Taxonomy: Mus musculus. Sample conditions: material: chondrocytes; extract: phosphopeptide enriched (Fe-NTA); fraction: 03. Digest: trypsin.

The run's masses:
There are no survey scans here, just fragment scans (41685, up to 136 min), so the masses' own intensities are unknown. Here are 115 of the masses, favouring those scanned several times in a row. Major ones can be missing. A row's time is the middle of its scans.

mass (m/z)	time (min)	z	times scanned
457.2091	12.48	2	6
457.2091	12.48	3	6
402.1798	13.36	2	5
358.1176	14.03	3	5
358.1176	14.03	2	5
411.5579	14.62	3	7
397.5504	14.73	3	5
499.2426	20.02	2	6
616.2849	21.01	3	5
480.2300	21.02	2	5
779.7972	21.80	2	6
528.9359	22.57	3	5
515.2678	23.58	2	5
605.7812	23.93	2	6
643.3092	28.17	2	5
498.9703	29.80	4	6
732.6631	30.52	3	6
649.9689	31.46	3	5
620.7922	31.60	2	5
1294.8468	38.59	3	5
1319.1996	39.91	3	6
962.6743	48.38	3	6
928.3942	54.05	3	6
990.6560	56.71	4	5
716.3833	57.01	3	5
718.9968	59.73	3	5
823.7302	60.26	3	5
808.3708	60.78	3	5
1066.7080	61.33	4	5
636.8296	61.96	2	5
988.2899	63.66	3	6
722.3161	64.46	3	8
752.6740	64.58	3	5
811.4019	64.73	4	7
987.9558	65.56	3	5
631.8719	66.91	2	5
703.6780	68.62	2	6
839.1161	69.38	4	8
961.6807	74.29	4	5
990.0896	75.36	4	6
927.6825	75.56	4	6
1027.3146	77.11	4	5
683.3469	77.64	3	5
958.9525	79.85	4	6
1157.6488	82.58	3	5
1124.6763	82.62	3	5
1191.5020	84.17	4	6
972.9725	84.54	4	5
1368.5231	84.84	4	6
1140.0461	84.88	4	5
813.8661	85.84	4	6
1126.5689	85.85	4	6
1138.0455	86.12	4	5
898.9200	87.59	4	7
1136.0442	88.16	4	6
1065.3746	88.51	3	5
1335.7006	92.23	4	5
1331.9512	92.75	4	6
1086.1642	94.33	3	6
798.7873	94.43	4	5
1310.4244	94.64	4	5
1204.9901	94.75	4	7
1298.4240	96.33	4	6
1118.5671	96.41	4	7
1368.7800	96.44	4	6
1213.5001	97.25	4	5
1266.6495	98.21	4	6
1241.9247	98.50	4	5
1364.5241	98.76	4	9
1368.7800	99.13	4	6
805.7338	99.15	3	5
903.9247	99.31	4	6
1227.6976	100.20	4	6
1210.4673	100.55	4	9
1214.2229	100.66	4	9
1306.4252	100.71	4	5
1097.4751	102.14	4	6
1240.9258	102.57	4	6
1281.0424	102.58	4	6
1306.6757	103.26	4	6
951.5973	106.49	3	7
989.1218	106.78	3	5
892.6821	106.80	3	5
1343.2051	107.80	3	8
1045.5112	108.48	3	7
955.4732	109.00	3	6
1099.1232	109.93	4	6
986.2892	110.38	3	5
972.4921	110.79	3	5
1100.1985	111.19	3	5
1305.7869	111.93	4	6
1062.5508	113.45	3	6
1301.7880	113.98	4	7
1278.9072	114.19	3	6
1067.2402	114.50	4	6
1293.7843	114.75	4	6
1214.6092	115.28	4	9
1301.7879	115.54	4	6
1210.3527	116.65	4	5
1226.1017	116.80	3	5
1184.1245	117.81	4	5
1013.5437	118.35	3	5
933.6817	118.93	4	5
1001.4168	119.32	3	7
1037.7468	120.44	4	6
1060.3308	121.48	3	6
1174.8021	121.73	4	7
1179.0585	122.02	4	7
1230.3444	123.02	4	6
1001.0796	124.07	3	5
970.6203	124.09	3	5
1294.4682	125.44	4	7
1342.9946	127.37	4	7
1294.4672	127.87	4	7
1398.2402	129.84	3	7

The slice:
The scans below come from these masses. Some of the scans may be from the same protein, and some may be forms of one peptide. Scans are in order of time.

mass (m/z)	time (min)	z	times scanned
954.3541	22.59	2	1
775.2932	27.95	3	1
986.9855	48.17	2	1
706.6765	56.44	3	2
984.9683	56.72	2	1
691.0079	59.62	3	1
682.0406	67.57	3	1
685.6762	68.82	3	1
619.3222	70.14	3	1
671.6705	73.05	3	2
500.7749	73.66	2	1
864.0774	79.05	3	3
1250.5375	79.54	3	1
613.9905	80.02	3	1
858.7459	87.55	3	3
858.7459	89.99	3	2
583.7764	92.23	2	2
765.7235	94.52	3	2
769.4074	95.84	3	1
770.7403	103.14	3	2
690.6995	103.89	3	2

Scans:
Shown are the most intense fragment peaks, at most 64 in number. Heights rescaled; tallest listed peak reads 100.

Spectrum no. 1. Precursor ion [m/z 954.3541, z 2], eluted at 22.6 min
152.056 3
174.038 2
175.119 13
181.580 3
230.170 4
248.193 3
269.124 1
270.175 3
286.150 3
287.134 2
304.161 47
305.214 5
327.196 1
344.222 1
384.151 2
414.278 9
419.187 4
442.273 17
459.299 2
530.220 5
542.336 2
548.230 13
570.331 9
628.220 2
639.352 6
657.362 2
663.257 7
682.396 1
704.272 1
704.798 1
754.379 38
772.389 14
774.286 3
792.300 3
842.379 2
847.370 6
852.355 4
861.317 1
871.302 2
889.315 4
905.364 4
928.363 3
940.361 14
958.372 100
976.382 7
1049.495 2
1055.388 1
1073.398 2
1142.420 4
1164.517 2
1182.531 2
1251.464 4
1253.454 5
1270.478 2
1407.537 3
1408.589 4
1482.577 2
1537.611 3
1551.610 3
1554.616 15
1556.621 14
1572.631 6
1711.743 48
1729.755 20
Assignment: (tmtpro)-HQS(ph)DPS(ph)EDEDER
Estimated confidence: confident, 99%
Alternative assignments: none in contention
From: Serine/threonine-protein kinase Sgk3 (Sgk3, Q9ERE3)
Peak annotations: y1 175.12, y2-H2O 286.15, y2-NH3 287.13, y2 304.16, cleaved tag 305.21, a1 414.28, y3 419.19, b1 442.27, y4-H2O 530.22, a2 542.34, y4 548.23, b2 570.33, b3-H3PO4 639.35, y5 663.26, b4-H3PO4 754.38, y6-H2O 774.29, y6 792.30, b4 852.36, y7-H3PO4 861.32, prec-H3PO4++ 905.36, y8-H3PO4 958.37, y9-H3PO4 1073.40

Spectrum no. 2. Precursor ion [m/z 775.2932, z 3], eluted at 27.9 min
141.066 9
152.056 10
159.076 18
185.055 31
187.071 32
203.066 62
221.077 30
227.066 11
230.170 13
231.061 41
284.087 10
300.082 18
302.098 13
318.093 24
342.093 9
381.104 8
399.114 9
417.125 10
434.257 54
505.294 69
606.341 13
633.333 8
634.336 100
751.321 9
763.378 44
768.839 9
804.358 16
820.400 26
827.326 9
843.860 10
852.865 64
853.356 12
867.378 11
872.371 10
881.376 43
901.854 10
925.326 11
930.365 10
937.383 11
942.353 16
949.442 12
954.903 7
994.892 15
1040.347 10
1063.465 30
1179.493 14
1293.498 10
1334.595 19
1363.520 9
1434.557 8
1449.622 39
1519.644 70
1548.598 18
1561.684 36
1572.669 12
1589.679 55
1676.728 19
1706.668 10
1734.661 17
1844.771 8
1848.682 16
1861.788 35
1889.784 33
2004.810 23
Assignment: no reliable match

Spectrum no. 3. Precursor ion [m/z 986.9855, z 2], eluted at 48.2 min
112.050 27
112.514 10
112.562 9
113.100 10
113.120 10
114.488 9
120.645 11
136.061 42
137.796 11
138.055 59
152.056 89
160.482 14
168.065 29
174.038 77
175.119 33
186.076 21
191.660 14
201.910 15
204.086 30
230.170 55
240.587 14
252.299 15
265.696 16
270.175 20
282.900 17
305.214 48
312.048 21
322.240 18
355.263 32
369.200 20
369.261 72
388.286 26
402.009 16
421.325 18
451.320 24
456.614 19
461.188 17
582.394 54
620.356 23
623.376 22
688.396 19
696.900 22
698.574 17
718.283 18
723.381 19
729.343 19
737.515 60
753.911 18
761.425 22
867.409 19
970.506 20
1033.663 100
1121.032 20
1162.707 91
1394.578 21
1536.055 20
Assignment: no confident match

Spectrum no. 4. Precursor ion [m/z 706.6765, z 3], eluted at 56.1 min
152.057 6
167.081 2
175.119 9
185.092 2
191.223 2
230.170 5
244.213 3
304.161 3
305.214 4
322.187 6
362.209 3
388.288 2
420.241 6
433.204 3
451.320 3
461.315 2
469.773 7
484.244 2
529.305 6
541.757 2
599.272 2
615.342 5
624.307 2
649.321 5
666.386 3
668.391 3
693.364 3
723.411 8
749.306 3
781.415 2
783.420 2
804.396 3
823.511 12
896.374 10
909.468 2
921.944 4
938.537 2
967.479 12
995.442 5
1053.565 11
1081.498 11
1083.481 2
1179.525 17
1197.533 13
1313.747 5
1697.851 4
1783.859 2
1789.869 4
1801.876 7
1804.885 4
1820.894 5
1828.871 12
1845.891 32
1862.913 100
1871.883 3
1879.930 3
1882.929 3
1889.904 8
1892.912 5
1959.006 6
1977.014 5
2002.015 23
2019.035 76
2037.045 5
Assignment: (tmtpro)-RFDEDDDK(tmtpro)S(ph)FR
Estimated confidence: confident, 99%
Alternative assignments: none in contention
From: Liprin-alpha 1 (Ppfia1, B8QI33)
Peak annotations: y1 175.12, cleaved tag 305.21, y2 322.19, b3++ 362.21, b1 461.32, y5-H3PO4++ 469.77, b5++ 484.24, b6++ 541.76, b7++ 599.27, y8-H3PO4++ 649.32, b3 723.41, y4-H3PO4 823.51, y5-H3PO4 938.54, b5 967.48, y6-H3PO4 1053.57, b7-H2O 1179.53, b7 1197.53

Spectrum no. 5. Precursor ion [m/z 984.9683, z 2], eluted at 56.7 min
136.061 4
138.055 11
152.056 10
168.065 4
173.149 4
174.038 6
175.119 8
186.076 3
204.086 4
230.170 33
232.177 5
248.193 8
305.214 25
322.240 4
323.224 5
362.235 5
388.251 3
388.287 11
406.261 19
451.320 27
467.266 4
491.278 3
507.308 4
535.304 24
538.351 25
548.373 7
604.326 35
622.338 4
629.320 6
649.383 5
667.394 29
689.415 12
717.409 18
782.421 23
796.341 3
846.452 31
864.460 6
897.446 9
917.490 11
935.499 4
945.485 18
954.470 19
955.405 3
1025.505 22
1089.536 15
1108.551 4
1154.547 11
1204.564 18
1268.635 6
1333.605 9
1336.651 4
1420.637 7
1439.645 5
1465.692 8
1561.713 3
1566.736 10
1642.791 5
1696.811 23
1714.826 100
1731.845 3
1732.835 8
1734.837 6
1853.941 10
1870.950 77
Assignment: (tmtpro)-TES(ph)LEAGDDESK(tmtpro)
Estimated confidence: confident, 99%
Alternative assignments: none in contention
From: Zinc finger CCCH type containing 13 (Zc3h13, A0A2I3BPQ5)
Peak annotations: cleaved tag 305.21, b1 406.26, y1 451.32, a2 507.31, b2 535.30, y2 538.35, b3-H3PO4 604.33, y3-H2O 649.38, y3 667.39, b4-H3PO4 717.41, y4 782.42, b5-H3PO4 846.45, y5 897.45, b6-H3PO4 917.49, y6 954.47, y7 1025.51, b8-H3PO4 1089.54, y8 1154.55, b9-H3PO4 1204.56, b10-H3PO4 1333.61, y10-H3PO4 1336.65, b11-H3PO4 1420.64, y11-H3PO4 1465.69

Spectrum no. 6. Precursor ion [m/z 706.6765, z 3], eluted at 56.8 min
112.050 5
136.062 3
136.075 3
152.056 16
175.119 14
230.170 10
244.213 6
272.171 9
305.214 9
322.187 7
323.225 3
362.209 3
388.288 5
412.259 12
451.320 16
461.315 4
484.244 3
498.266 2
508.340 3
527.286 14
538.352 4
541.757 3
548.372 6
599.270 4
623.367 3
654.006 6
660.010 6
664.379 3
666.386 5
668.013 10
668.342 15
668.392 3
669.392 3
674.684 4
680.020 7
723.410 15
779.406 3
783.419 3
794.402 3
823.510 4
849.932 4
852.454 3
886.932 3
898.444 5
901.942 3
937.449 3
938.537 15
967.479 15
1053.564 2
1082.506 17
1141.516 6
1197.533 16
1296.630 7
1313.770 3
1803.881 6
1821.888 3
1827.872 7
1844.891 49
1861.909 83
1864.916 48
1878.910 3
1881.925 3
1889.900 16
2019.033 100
The same precursor as scan 4. The peaks in common include that scan's b3++, b5, b5++, b6++, b7, b7++, y1 and y2.
Assignment: (tmtpro)-RFDEDDDK(tmtpro)S(ph)FR
Estimated confidence: confident, 99%
Alternative assignments: none in contention
From: Liprin-alpha 1 (Ppfia1, B8QI33)
Peak annotations: y1 175.12, cleaved tag 305.21, y2 322.19, b3++ 362.21, y4-H3PO4++ 412.26, b1 461.32, b5++ 484.24, y6-H3PO4++ 527.29, b6++ 541.76, b7++ 599.27, b3 723.41, y4-H3PO4 823.51, b9-H3PO4++ 849.93, b4 852.45, y5-H3PO4 938.54, b5 967.48, y6-H3PO4 1053.56, b6 1082.51, b7 1197.53

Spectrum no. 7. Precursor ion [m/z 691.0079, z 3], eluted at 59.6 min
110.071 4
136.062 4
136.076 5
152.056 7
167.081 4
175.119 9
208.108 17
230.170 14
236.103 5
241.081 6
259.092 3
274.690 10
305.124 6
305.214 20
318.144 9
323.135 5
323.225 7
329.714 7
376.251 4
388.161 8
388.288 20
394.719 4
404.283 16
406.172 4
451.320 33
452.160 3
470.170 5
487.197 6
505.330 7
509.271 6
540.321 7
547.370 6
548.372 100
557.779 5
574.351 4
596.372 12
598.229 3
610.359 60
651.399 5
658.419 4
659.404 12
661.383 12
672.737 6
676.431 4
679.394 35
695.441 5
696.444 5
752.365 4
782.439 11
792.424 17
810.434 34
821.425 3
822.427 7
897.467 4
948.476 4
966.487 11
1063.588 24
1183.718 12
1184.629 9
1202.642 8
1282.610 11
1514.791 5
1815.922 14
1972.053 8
Assignment: (tmtpro)-VTSSMSS(ph)PSM(ox)QPK(tmtpro)
Estimated confidence: fairly confident, 90%
Alternative assignments: (tmtpro)-VTSSMSSPS(ph)M(ox)QPK(tmtpro) - doubtful, 5%
Localization is not certain.
From: Liprin-alpha 1 (Ppfia1, B8QI33)
Peak annotations (first sequence): y2++ 274.69, cleaved tag 305.21, b1 404.28, y1 451.32, b2 505.33, y2 548.37, b3-H2O 574.35, a4 651.40, y3-H2O 658.42, y3-NH3 659.40, b4-H2O 661.38, y3 676.43, b4 679.39, a5 782.44, b5-H2O 792.42, b5 810.43, b6 897.47, b7-H3PO4 966.49

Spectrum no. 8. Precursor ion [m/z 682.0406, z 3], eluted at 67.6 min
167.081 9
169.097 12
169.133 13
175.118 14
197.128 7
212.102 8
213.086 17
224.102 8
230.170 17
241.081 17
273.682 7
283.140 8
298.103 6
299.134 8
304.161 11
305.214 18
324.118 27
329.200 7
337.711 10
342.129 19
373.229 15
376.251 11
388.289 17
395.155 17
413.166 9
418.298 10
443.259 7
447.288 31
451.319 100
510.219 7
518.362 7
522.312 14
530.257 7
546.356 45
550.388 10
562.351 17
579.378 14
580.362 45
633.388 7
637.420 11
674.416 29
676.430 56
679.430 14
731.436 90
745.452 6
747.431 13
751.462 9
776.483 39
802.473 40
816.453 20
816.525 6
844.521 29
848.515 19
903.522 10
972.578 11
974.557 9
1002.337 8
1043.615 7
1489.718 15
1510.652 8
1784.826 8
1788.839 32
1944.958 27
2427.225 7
Assignment: (tmtpro)-AAVQGLQATGS(ph)PQK(tmtpro)
Estimated confidence: confident, 99%
Alternative assignments: none in contention
From: Zinc finger protein 213 (Zfp213, E9QAW0)
Peak annotations: cleaved tag 305.21, y4-H3PO4++ 373.23, b1 376.25, b2 447.29, y1 451.32, a3 518.36, b3 546.36, y2-NH3 562.35, y2 579.38, b4 674.42, y3 676.43, b5 731.44, y4-H3PO4 745.45, y5-H3PO4 802.47, a6 816.53, b6 844.52, y6-H3PO4 903.52, b7 972.58, y7-H3PO4 974.56, b8 1043.62

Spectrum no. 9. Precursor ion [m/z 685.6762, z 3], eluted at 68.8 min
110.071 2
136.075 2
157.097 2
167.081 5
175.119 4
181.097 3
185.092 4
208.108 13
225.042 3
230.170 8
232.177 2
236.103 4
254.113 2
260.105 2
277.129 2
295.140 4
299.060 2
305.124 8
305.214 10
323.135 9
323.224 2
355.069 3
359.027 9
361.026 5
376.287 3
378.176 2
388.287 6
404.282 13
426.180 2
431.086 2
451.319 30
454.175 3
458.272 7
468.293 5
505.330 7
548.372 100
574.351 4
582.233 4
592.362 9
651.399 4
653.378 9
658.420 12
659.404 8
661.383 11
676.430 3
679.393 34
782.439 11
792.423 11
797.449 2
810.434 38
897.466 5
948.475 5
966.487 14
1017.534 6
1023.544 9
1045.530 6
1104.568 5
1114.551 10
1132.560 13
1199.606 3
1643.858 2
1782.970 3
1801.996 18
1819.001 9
Compared with scan 7, this peptide measures about 16.00 Da lighter. Recurring here: that scan's b1, b2, b4, b5, b6, y1, y2 and y3.
Assignment: (tmtpro)-VTSSMSS(ph)PSMQPK(tmtpro)
Estimated confidence: fairly confident, 85%
Alternative assignments: (tmtpro)-VTSSMSSPS(ph)MQPK(tmtpro) - doubtful, 10%
Localization is not certain.
From: Liprin-alpha 1 (Ppfia1, B8QI33)
Peak annotations (first sequence): int(PS-CO) 157.10, int(PS-H2O) 167.08, int(PS) 185.09, int(MQ) 260.11, cleaved tag 305.21, a1 376.29, b1 404.28, y1 451.32, b2 505.33, y2 548.37, b3-H2O 574.35, b3 592.36, a4 651.40, y3-H2O 658.42, y3-NH3 659.40, b4-H2O 661.38, y3 676.43, b4 679.39, a5 782.44, b5-H2O 792.42, b5 810.43, b6 897.47, b7-H3PO4 966.49

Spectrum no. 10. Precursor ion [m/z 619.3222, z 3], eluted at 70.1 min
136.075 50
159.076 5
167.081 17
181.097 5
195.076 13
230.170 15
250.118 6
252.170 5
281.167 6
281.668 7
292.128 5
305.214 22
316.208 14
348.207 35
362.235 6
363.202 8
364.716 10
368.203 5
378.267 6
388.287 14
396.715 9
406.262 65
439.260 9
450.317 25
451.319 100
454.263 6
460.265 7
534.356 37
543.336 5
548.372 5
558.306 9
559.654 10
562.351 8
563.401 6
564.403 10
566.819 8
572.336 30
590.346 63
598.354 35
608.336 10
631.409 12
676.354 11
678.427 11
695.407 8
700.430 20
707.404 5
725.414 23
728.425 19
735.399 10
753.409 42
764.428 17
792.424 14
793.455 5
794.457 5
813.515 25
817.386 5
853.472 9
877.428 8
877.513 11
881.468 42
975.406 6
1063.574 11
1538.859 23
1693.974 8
Assignment: (tmtpro)-TPSYQLS(ph)PM(ox)K(tmtpro)
Estimated confidence: confident, 99%
Alternative assignments: none in contention
From: Nibrin (Nbn, Q9R207)
Peak annotations: imm(Y) 136.08, int(YQ) 292.13, cleaved tag 305.21, y3-CH4SO++ 316.21, y3++ 348.21, a1 378.27, b1 406.26, y5-H3PO4++ 439.26, y1 451.32, y2-CH4SO 534.36, a3 562.35, b3-H2O 572.34, b3 590.35, y2 598.35, y3-CH4SO 631.41, y3 695.41, a4 725.41, b4-H2O 735.40, b4 753.41, y4-H3PO4 764.43, a5 853.47, y5-H3PO4 877.51, b5 881.47, b7-H3PO4 1063.57

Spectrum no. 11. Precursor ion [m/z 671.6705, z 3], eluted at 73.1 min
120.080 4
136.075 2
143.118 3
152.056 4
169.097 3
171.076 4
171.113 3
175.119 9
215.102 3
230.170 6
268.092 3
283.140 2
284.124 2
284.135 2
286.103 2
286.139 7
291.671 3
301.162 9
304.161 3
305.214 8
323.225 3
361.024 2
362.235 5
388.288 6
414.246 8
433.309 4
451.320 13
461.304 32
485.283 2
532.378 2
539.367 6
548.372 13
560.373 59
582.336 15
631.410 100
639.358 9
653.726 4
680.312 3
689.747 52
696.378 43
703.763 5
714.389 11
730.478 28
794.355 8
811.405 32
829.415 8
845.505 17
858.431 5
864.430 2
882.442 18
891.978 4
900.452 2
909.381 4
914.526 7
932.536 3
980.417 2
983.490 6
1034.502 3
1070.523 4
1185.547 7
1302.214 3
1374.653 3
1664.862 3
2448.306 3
Assignment: (tmtpro)-GVVAVDST(ph)AN(deam)GGPALGSR
Estimated confidence: fairly confident, 90%
Alternative assignments: none in contention
From: Amino acid transporter (Slc1a5, Q5U647)
Peak annotations: int(VA-CO) 143.12, int(PA) 169.10, int(VA) 171.11, y1 175.12, int(VD) 215.10, int(GGPA) 283.14, int(AVD) 286.14, y6-H2O++ 291.67, y3-H2O 301.16, cleaved tag 305.21, b1 362.24, y4-H2O 414.25, a2 433.31, b2 461.30, y5-H2O 485.28, a3 532.38, b3 560.37, y6-H2O 582.34, b4 631.41, y7-H2O 639.36, y8-H2O 696.38, y8 714.39, b5 730.48, y9-H2O 811.41, y9 829.42, b6 845.51, y10-H2O 882.44, y10 900.45, b7-H2O 914.53, b7 932.54, y11-H3PO4 983.49, y12-H3PO4 1070.52, y13-H3PO4 1185.55

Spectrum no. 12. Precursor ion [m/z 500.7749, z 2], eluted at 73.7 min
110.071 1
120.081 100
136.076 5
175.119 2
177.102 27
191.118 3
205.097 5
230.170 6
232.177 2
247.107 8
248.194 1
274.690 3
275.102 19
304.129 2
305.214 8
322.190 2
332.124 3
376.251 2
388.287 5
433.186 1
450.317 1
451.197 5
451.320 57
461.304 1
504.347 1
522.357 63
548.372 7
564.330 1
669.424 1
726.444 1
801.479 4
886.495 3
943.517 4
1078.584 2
Assignment: unknown

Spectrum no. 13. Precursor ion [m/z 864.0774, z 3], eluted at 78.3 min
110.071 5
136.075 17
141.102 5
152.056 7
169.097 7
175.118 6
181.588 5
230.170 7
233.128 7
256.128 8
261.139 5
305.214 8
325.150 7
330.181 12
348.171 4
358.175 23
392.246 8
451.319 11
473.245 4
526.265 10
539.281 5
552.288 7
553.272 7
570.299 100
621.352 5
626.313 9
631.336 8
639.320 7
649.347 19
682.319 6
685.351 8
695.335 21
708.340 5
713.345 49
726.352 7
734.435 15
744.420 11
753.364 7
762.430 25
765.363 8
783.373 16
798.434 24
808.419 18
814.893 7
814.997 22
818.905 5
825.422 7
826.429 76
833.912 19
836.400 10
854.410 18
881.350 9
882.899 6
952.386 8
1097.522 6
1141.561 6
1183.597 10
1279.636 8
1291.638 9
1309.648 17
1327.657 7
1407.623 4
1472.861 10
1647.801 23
Assignment: (tmtpro)-SM(ox)SSIPPYPASSLAGSS(ph)PPGSGR
Estimated confidence: fairly confident, 95%
Alternative assignments: none in contention
From: Liprin-alpha 1 (Ppfia1, B8QI33)
Peak annotations: imm(Y) 136.08, int(PA-CO) 141.10, int(PA) 169.10, y1 175.12, int(PAS) 256.13, cleaved tag 305.21, int(PPY) 358.18, b1 392.25, y5 473.25, int(PPYPA) 526.27, b2 539.28, y6-H2O 552.29, y6-NH3 553.27, y6 570.30, b3 626.31, y7-H3PO4 639.32, b4-CH4SO 649.35, a4 685.35, b4-H2O 695.34, b4 713.35, y8-H3PO4 726.35, b5-CH4SO 762.43, y9-H3PO4 783.37, a5 798.43, b5-H2O 808.42, b5 826.43, y18-H3PO4++ 833.91, y10-H3PO4 854.41, y9 881.35, y18++ 882.90, y10 952.39, y13-H3PO4 1141.56, b8 1183.60, y15-H3PO4 1309.65, y15 1407.62

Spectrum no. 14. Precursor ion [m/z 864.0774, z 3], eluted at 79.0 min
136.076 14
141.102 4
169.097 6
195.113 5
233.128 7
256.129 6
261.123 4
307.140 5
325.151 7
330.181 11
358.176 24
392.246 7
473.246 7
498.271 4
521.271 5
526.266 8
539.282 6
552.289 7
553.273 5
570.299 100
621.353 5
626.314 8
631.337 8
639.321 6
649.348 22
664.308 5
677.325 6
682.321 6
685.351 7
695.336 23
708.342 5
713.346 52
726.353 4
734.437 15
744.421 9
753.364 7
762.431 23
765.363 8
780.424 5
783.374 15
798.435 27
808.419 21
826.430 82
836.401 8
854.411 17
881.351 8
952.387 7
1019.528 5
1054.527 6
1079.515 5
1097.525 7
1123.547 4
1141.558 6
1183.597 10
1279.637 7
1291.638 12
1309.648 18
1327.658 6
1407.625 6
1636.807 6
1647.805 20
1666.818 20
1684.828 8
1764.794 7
Same precursor as scan 13. The peaks in common include that scan's b4, b5, b8, y5, y6, y9, y10 and y15.
Assignment: (tmtpro)-SM(ox)SSIPPYPASSLAGSS(ph)PPGSGR
Estimated confidence: fairly confident, 95%
Alternative assignments: none in contention
From: Liprin-alpha 1 (Ppfia1, B8QI33)
Peak annotations: imm(Y) 136.08, int(PA-CO) 141.10, int(PA) 169.10, int(PP) 195.11, int(PY-CO) 233.13, int(PAS) 256.13, int(PY) 261.12, int(PPY) 358.18, b1 392.25, y5 473.25, b2-H2O 521.27, int(PPYPA) 526.27, b2 539.28, y6-H2O 552.29, y6-NH3 553.27, y6 570.30, b3 626.31, y7-H3PO4 639.32, b4-CH4SO 649.35, a4 685.35, b4-H2O 695.34, b4 713.35, y8-H3PO4 726.35, b5-CH4SO 762.43, y9-H3PO4 783.37, a5 798.44, b5-H2O 808.42, b5 826.43, y10-H3PO4 854.41, y9 881.35, y10 952.39, y12-H3PO4 1054.53, y13-H3PO4 1141.56, b8 1183.60, y15-H3PO4 1309.65, y15 1407.63, y18-H3PO4 1666.82, y18 1764.79

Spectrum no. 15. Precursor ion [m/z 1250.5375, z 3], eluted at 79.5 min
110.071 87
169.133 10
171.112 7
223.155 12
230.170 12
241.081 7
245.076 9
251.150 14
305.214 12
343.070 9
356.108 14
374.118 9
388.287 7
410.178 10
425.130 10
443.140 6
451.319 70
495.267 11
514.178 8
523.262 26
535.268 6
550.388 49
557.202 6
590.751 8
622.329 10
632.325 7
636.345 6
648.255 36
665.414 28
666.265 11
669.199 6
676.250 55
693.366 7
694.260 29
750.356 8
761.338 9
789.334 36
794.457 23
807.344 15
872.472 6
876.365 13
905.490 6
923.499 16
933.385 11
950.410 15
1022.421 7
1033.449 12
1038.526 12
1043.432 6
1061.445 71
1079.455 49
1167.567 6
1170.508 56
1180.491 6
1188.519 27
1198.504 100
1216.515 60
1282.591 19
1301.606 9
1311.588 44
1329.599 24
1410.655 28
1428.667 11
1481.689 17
Assignment: (tmtpro)-NRC(cam)GDNN(deam)GGC(cam)THLC(cam)LPSGQNYTC(cam)AC(cam)PTGFR
Estimated confidence: doubtful, 30%
Alternative assignments: (tmtpro)-N(deam)RC(cam)GDNNGGC(cam)THLC(cam)LPSGQNYTC(cam)AC(cam)PTGFR - doubtful, 15%; (tmtpro)-PSC(cam)C(cam)SPTC(cam)C(cam)VPSC(cam)C(cam)RPSC(cam)FQSVC(cam)C(cam)K(tmtpro) - doubtful, 15%; (tmtpro)-NRC(cam)GDN(deam)NGGC(cam)THLC(cam)LPSGQNYTC(cam)AC(cam)PTGFR - doubtful, 5%
From: Low-density lipoprotein receptor-related protein 4 (Lrp4, Q8VI56), if the peptide is right
Peak annotations (first sequence): imm(H) 110.07, cleaved tag 305.21, y8-H2O 950.41, y20++ 1170.51

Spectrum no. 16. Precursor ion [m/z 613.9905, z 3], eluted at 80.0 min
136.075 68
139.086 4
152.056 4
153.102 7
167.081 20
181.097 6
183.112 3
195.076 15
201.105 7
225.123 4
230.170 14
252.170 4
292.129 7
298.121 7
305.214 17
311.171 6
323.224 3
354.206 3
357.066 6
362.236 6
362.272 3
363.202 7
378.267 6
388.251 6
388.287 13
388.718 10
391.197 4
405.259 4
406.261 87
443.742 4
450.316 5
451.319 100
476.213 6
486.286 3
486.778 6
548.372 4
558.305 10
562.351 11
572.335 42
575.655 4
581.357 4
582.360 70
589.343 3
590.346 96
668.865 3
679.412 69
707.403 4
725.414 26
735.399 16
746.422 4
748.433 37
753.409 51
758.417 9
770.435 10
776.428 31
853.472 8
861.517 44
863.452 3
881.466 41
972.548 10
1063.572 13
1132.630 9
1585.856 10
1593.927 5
Compared with scan 10, the neutral mass is about 16.00 Da lighter. Recurring here: that scan's b1, b3, b4, b5 and y1. Moved by the same mass: that scan's y2 to 582.36, y3 to 679.41.
Assignment: (tmtpro)-TPSYQLS(ph)PMK(tmtpro)
Estimated confidence: confident, 99%
Alternative assignments: none in contention
From: Nibrin (Nbn, Q9R207)
Peak annotations: imm(Y) 136.08, int(YQ) 292.13, cleaved tag 305.21, a1 378.27, b1 406.26, y1 451.32, int(PSYQ) 476.21, a3 562.35, b3-H2O 572.34, y2 582.36, b3 590.35, y9-H3PO4++ 668.87, y3 679.41, a4 725.41, b4-H2O 735.40, y4-H3PO4 748.43, b4 753.41, a5 853.47, y5-H3PO4 861.52, b5-H2O 863.45, b5 881.47, b7-H3PO4 1063.57

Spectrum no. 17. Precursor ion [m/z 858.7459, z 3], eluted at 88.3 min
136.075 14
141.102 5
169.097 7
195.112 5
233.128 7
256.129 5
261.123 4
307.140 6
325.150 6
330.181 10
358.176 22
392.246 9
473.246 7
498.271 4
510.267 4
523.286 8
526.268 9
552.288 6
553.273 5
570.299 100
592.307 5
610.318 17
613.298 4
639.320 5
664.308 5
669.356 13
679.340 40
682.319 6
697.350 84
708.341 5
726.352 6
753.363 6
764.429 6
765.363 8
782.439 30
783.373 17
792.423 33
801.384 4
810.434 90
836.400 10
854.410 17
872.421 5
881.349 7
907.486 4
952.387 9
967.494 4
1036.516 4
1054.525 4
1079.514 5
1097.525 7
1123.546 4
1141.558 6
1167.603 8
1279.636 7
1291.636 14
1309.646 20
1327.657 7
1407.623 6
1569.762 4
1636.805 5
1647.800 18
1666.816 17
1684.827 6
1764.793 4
Against scan 13, this peptide measures about 15.99 Da lighter. Shared peaks include that scan's b1, y5, y6, y9, y10 and y15. Moved by the same mass: scan 13's b2 to 523.29, b3 to 610.32, b4 to 697.35, b5 to 810.43, b8 to 1167.60.
Assignment: (tmtpro)-SMSSIPPYPASSLAGSS(ph)PPGSGR
Estimated confidence: fairly confident, 95%
Alternative assignments: none in contention
From: Liprin-alpha 1 (Ppfia1, B8QI33)
Peak annotations: imm(Y) 136.08, int(PA-CO) 141.10, int(PA) 169.10, int(PP) 195.11, int(PY-CO) 233.13, int(PAS) 256.13, int(PY) 261.12, int(PPY) 358.18, b1 392.25, y5 473.25, b2 523.29, int(PPYPA) 526.27, y6-H2O 552.29, y6-NH3 553.27, y6 570.30, b3-H2O 592.31, b3 610.32, int(PPYPAS) 613.30, y7-H3PO4 639.32, a4 669.36, b4-H2O 679.34, b4 697.35, y8-H3PO4 726.35, a5 782.44, y9-H3PO4 783.37, b5-H2O 792.42, b5 810.43, y10-H3PO4 854.41, y9 881.35, b6 907.49, y10 952.39, y11-H3PO4 967.49, y12-H3PO4 1054.53, y13-H3PO4 1141.56, b8 1167.60, y15-H3PO4 1309.65, y15 1407.62, y17-H3PO4 1569.76, y18-H3PO4 1666.82, y18 1764.79

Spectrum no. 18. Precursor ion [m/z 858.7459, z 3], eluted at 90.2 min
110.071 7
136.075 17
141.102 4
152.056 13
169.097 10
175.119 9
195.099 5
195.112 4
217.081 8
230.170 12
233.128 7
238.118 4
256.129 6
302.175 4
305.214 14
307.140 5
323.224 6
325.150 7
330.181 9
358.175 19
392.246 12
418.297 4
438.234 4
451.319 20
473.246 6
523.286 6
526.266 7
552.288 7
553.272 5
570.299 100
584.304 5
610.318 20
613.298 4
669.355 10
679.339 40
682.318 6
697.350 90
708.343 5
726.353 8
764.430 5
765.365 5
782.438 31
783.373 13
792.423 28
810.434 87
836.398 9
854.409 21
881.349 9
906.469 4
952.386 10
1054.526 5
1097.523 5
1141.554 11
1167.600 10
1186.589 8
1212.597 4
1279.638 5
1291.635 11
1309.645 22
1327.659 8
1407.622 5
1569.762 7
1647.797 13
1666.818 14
The same precursor as scan 17, but 2 min later. Recurring here: that scan's b4, b5, b8, y5, y6, y9, y10 and y15.
Assignment: (tmtpro)-SMSSIPPYPASSLAGSS(ph)PPGSGR
Estimated confidence: fairly confident, 85%
Alternative assignments: (tmtpro)-SMSSIPPYPASSLAGS(ph)SPPGSGR - doubtful, 15%
Localization is not certain.
From: Liprin-alpha 1 (Ppfia1, B8QI33)
Peak annotations (first sequence): imm(Y) 136.08, int(PA-CO) 141.10, int(PA) 169.10, y1 175.12, int(PP) 195.11, int(PAS-H2O) 238.12, int(PAS) 256.13, cleaved tag 305.21, int(PPY) 358.18, b1 392.25, y5 473.25, b2 523.29, int(PPYPA) 526.27, y6-H2O 552.29, y6-NH3 553.27, y6 570.30, b3 610.32, int(PPYPAS) 613.30, a4 669.36, b4-H2O 679.34, b4 697.35, y8-H3PO4 726.35, a5 782.44, y9-H3PO4 783.37, b5-H2O 792.42, b5 810.43, y10-H3PO4 854.41, y9 881.35, y10 952.39, y12-H3PO4 1054.53, y13-H3PO4 1141.55, b8 1167.60, y14-H3PO4 1212.60, y15-H3PO4 1309.65, y15 1407.62, y17-H3PO4 1569.76, y18-H3PO4 1666.82

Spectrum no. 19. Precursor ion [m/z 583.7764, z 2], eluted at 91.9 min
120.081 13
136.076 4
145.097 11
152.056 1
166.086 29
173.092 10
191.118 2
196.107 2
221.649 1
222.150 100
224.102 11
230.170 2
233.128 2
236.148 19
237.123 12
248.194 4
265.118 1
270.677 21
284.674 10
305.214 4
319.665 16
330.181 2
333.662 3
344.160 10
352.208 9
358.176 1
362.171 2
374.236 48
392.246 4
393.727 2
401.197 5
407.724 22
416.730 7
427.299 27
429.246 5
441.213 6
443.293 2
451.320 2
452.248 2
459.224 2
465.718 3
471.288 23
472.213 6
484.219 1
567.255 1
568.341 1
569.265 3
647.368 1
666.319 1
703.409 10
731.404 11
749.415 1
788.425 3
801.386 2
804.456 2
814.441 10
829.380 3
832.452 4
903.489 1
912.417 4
Assignment: (tmtpro)-S(ph)PPYTAF
Estimated confidence: confident, 99%
Alternative assignments: none in contention
From: Eukaryotic translation initiation factor 4B (Eif4b, Q8BGD9)
Peak annotations: imm(F) 120.08, imm(Y) 136.08, y1 166.09, y2 237.12, cleaved tag 305.21, int(PYT-H2O) 344.16, int(PPY) 358.18, int(PYT) 362.17, int(PPYT) 459.22, b2-H3PO4 471.29, b1 472.21, b3-H3PO4 568.34, b2 569.27, b3 666.32, b4-H3PO4 731.40, a4 801.39, b4 829.38, b5-H3PO4 832.45, b6-H3PO4 903.49, b5-H2O 912.42

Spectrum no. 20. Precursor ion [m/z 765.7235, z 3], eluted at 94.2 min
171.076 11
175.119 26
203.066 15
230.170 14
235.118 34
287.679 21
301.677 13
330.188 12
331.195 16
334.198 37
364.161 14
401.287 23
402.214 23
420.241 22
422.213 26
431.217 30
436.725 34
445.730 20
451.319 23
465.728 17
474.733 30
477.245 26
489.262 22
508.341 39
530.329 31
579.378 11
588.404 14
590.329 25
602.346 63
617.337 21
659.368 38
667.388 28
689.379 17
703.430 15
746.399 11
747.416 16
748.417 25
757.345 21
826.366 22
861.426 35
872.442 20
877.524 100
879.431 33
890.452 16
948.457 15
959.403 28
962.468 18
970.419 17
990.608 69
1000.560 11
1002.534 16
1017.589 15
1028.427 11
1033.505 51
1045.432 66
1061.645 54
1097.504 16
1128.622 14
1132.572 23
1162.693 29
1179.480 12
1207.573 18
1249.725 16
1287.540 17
Assignment: (tmtpro)-DS(ph)LGSDSSTAIIPHELIR
Estimated confidence: confident, 99%
Alternative assignments: none in contention
From: Suppressor of fused homolog (Sufu, Q9Z0P7)
Peak annotations: y1 175.12, int(SD) 203.07, int(PH) 235.12, y5++ 334.20, int(PHE) 364.16, y3 401.29, b1 420.24, int(IPHE) 477.25, b2-H3PO4 489.26, y4 530.33, int(PHELI) 590.33, b3-H3PO4 602.35, b4-H3PO4 659.37, y5 667.39, b5-H3PO4 746.40, y6-NH3 747.42, b4 757.35, b5-H2O 826.37, b6-H3PO4 861.43, y7 877.52, b7-H3PO4 948.46, b6 959.40, y8 990.61, b7-H2O 1028.43, y9 1061.65, y10 1162.69, b10-H3PO4 1207.57, y11 1249.73, b10-H2O 1287.54

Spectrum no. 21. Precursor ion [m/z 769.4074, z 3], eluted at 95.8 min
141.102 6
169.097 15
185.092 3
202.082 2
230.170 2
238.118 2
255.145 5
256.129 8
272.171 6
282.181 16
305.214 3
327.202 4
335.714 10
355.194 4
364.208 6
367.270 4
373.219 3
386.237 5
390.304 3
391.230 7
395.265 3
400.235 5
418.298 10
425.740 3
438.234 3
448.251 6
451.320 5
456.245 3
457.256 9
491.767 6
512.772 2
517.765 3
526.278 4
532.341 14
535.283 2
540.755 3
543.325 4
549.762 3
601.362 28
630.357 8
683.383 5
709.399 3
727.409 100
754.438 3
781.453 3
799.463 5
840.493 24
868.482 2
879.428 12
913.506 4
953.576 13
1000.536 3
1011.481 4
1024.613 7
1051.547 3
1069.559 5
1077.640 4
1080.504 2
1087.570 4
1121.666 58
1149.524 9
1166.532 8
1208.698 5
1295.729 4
Assignment: (tmtpro)-LNS(ph)PTNSSPALLPSAVTPR
Estimated confidence: confident, 99%
Alternative assignments: none in contention
From: Regulator of cell cycle RGCC (Rgcc, Q9DBX1)
Peak annotations: int(PA-CO) 141.10, int(PA) 169.10, int(SP) 185.09, int(NS) 202.08, int(SPA-H2O) 238.12, y2-NH3 255.15, int(SPA) 256.13, y2 272.17, int(PAL) 282.18, cleaved tag 305.21, y7++ 364.21, y3 373.22, a1 390.30, int(PALL) 395.27, b1 418.30, int(PSAVT) 456.25, b2 532.34, y5 543.33, b3-H3PO4 601.36, y6 630.36, y7-H2O 709.40, y7 727.41, b5-H3PO4 799.46, y8 840.49, b5-H2O 879.43, b6-H3PO4 913.51, y9 953.58, b7-H3PO4 1000.54, b6 1011.48, y10 1024.61, b7-H2O 1080.50, b8-H3PO4 1087.57, y11 1121.67, y12 1208.70, y13 1295.73

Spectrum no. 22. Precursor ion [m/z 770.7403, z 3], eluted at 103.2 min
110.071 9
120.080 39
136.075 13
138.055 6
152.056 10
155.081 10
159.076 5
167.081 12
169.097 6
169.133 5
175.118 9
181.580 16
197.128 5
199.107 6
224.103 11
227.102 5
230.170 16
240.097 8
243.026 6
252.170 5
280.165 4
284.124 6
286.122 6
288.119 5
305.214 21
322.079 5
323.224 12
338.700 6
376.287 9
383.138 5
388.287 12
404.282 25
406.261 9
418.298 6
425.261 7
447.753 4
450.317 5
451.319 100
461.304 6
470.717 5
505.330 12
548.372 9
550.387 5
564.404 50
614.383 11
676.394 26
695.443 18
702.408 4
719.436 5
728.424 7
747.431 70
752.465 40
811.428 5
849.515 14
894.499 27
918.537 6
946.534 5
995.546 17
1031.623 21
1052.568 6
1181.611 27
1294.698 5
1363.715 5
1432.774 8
Assignment: (tmtpro)-VTNGAFTGEIS(ph)PGMIK(tmtpro)
Estimated confidence: confident, 99%
Alternative assignments: none in contention
From: Triosephosphate isomerase (Tpi1, P17751)
Peak annotations: imm(F) 120.08, int(PG) 155.08, int(TG) 159.08, int(PGM) 286.12, int(TGE) 288.12, cleaved tag 305.21, int(S(ph)PG) 322.08, a1 376.29, b1 404.28, y5++ 425.26, y1 451.32, b2 505.33, y2 564.40, b4 676.39, y3 695.44, a5 719.44, b5 747.43, y4 752.47, y5 849.52, b6 894.50, y6-H3PO4 918.54, b7 995.55, y7-H3PO4 1031.62, b8 1052.57, b9 1181.61, b10 1294.70, b11-H3PO4 1363.72

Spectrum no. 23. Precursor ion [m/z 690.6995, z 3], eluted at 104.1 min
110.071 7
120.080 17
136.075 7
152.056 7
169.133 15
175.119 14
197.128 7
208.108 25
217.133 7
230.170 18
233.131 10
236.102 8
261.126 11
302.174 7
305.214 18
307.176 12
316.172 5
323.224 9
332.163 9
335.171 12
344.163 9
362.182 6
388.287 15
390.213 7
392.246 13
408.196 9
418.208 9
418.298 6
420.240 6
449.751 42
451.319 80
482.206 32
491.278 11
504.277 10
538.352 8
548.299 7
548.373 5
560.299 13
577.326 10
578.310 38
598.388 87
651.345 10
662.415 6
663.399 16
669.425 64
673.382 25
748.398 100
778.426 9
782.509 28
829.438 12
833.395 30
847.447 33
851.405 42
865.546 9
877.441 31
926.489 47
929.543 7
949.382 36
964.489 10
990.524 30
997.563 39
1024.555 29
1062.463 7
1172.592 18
Assignment: (tmtpro)-DASLSS(ph)PVM(ox)LAFK(tmtpro)
Estimated confidence: fairly confident, 95%
Alternative assignments: none in contention
From: Translin-associated protein X (Tsnax, Q9QZE7)
Peak annotations: imm(F) 120.08, cleaved tag 305.21, int(M(ox)LA) 332.16, int(PVM(ox)) 344.16, a1 392.25, b1 420.24, y1 451.32, b2 491.28, b3-H2O 560.30, b3 578.31, y2 598.39, y3 669.43, b4-H2O 673.38, b5 778.43, y4 782.51, b6-H3PO4 847.45, y5-CH4SO 865.55, y5 929.54

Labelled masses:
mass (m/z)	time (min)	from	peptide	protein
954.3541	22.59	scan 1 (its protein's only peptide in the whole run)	(tmtpro)-HQS(ph)DPS(ph)EDEDER	Sgk3 (rests on one peptide)
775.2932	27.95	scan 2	unlabelled	-
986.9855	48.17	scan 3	unlabelled	-
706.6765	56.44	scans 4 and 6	(tmtpro)-RFDEDDDK(tmtpro)S(ph)FR	Ppfia1
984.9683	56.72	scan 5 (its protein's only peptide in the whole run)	(tmtpro)-TES(ph)LEAGDDESK(tmtpro)	Zc3h13 (rests on one peptide)
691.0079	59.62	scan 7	(tmtpro)-VTSSMSS(ph)PSM(ox)QPK(tmtpro) (site uncertain)	Ppfia1
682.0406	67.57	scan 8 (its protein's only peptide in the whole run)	(tmtpro)-AAVQGLQATGS(ph)PQK(tmtpro)	Zfp213 (rests on one peptide)
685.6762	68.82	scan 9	(tmtpro)-VTSSMSS(ph)PSMQPK(tmtpro) (site uncertain)	Ppfia1
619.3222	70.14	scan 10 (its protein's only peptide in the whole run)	(tmtpro)-TPSYQLS(ph)PM(ox)K(tmtpro)	Nbn (rests on one peptide)
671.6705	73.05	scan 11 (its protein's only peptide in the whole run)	(tmtpro)-GVVAVDST(ph)AN(deam)GGPALGSR	Slc1a5 (rests on one peptide)
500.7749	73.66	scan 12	unlabelled	-
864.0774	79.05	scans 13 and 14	(tmtpro)-SM(ox)SSIPPYPASSLAGSS(ph)PPGSGR	Ppfia1
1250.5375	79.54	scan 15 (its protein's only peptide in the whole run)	(tmtpro)-NRC(cam)GDNN(deam)GGC(cam)THLC(cam)LPSGQNYTC(cam)AC(cam)PTGFR (only a guess)	Lrp4, if the peptide is right (rests on one peptide)
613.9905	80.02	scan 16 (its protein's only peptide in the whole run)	(tmtpro)-TPSYQLS(ph)PMK(tmtpro)	Nbn (rests on one peptide)
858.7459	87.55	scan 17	(tmtpro)-SMSSIPPYPASSLAGSS(ph)PPGSGR	Ppfia1
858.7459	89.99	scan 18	(tmtpro)-SMSSIPPYPASSLAGSS(ph)PPGSGR (site uncertain)	Ppfia1
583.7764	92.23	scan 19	(tmtpro)-S(ph)PPYTAF	Eif4b
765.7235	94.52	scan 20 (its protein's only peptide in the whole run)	(tmtpro)-DS(ph)LGSDSSTAIIPHELIR	Sufu (rests on one peptide)
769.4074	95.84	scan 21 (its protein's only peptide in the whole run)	(tmtpro)-LNS(ph)PTNSSPALLPSAVTPR	Rgcc (rests on one peptide)
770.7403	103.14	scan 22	(tmtpro)-VTNGAFTGEIS(ph)PGMIK(tmtpro)	Tpi1
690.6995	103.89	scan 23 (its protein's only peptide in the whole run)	(tmtpro)-DASLSS(ph)PVM(ox)LAFK(tmtpro)	Tsnax (rests on one peptide)

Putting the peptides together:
- Scans 4, 6, 7, 9, 13, 14, 17 and 18: 3 peptides of Liprin-alpha 1 (Ppfia1, B8QI33). These scans cover residues 701-723, 1190-1200 and 1231-1243 of its 1267 residues.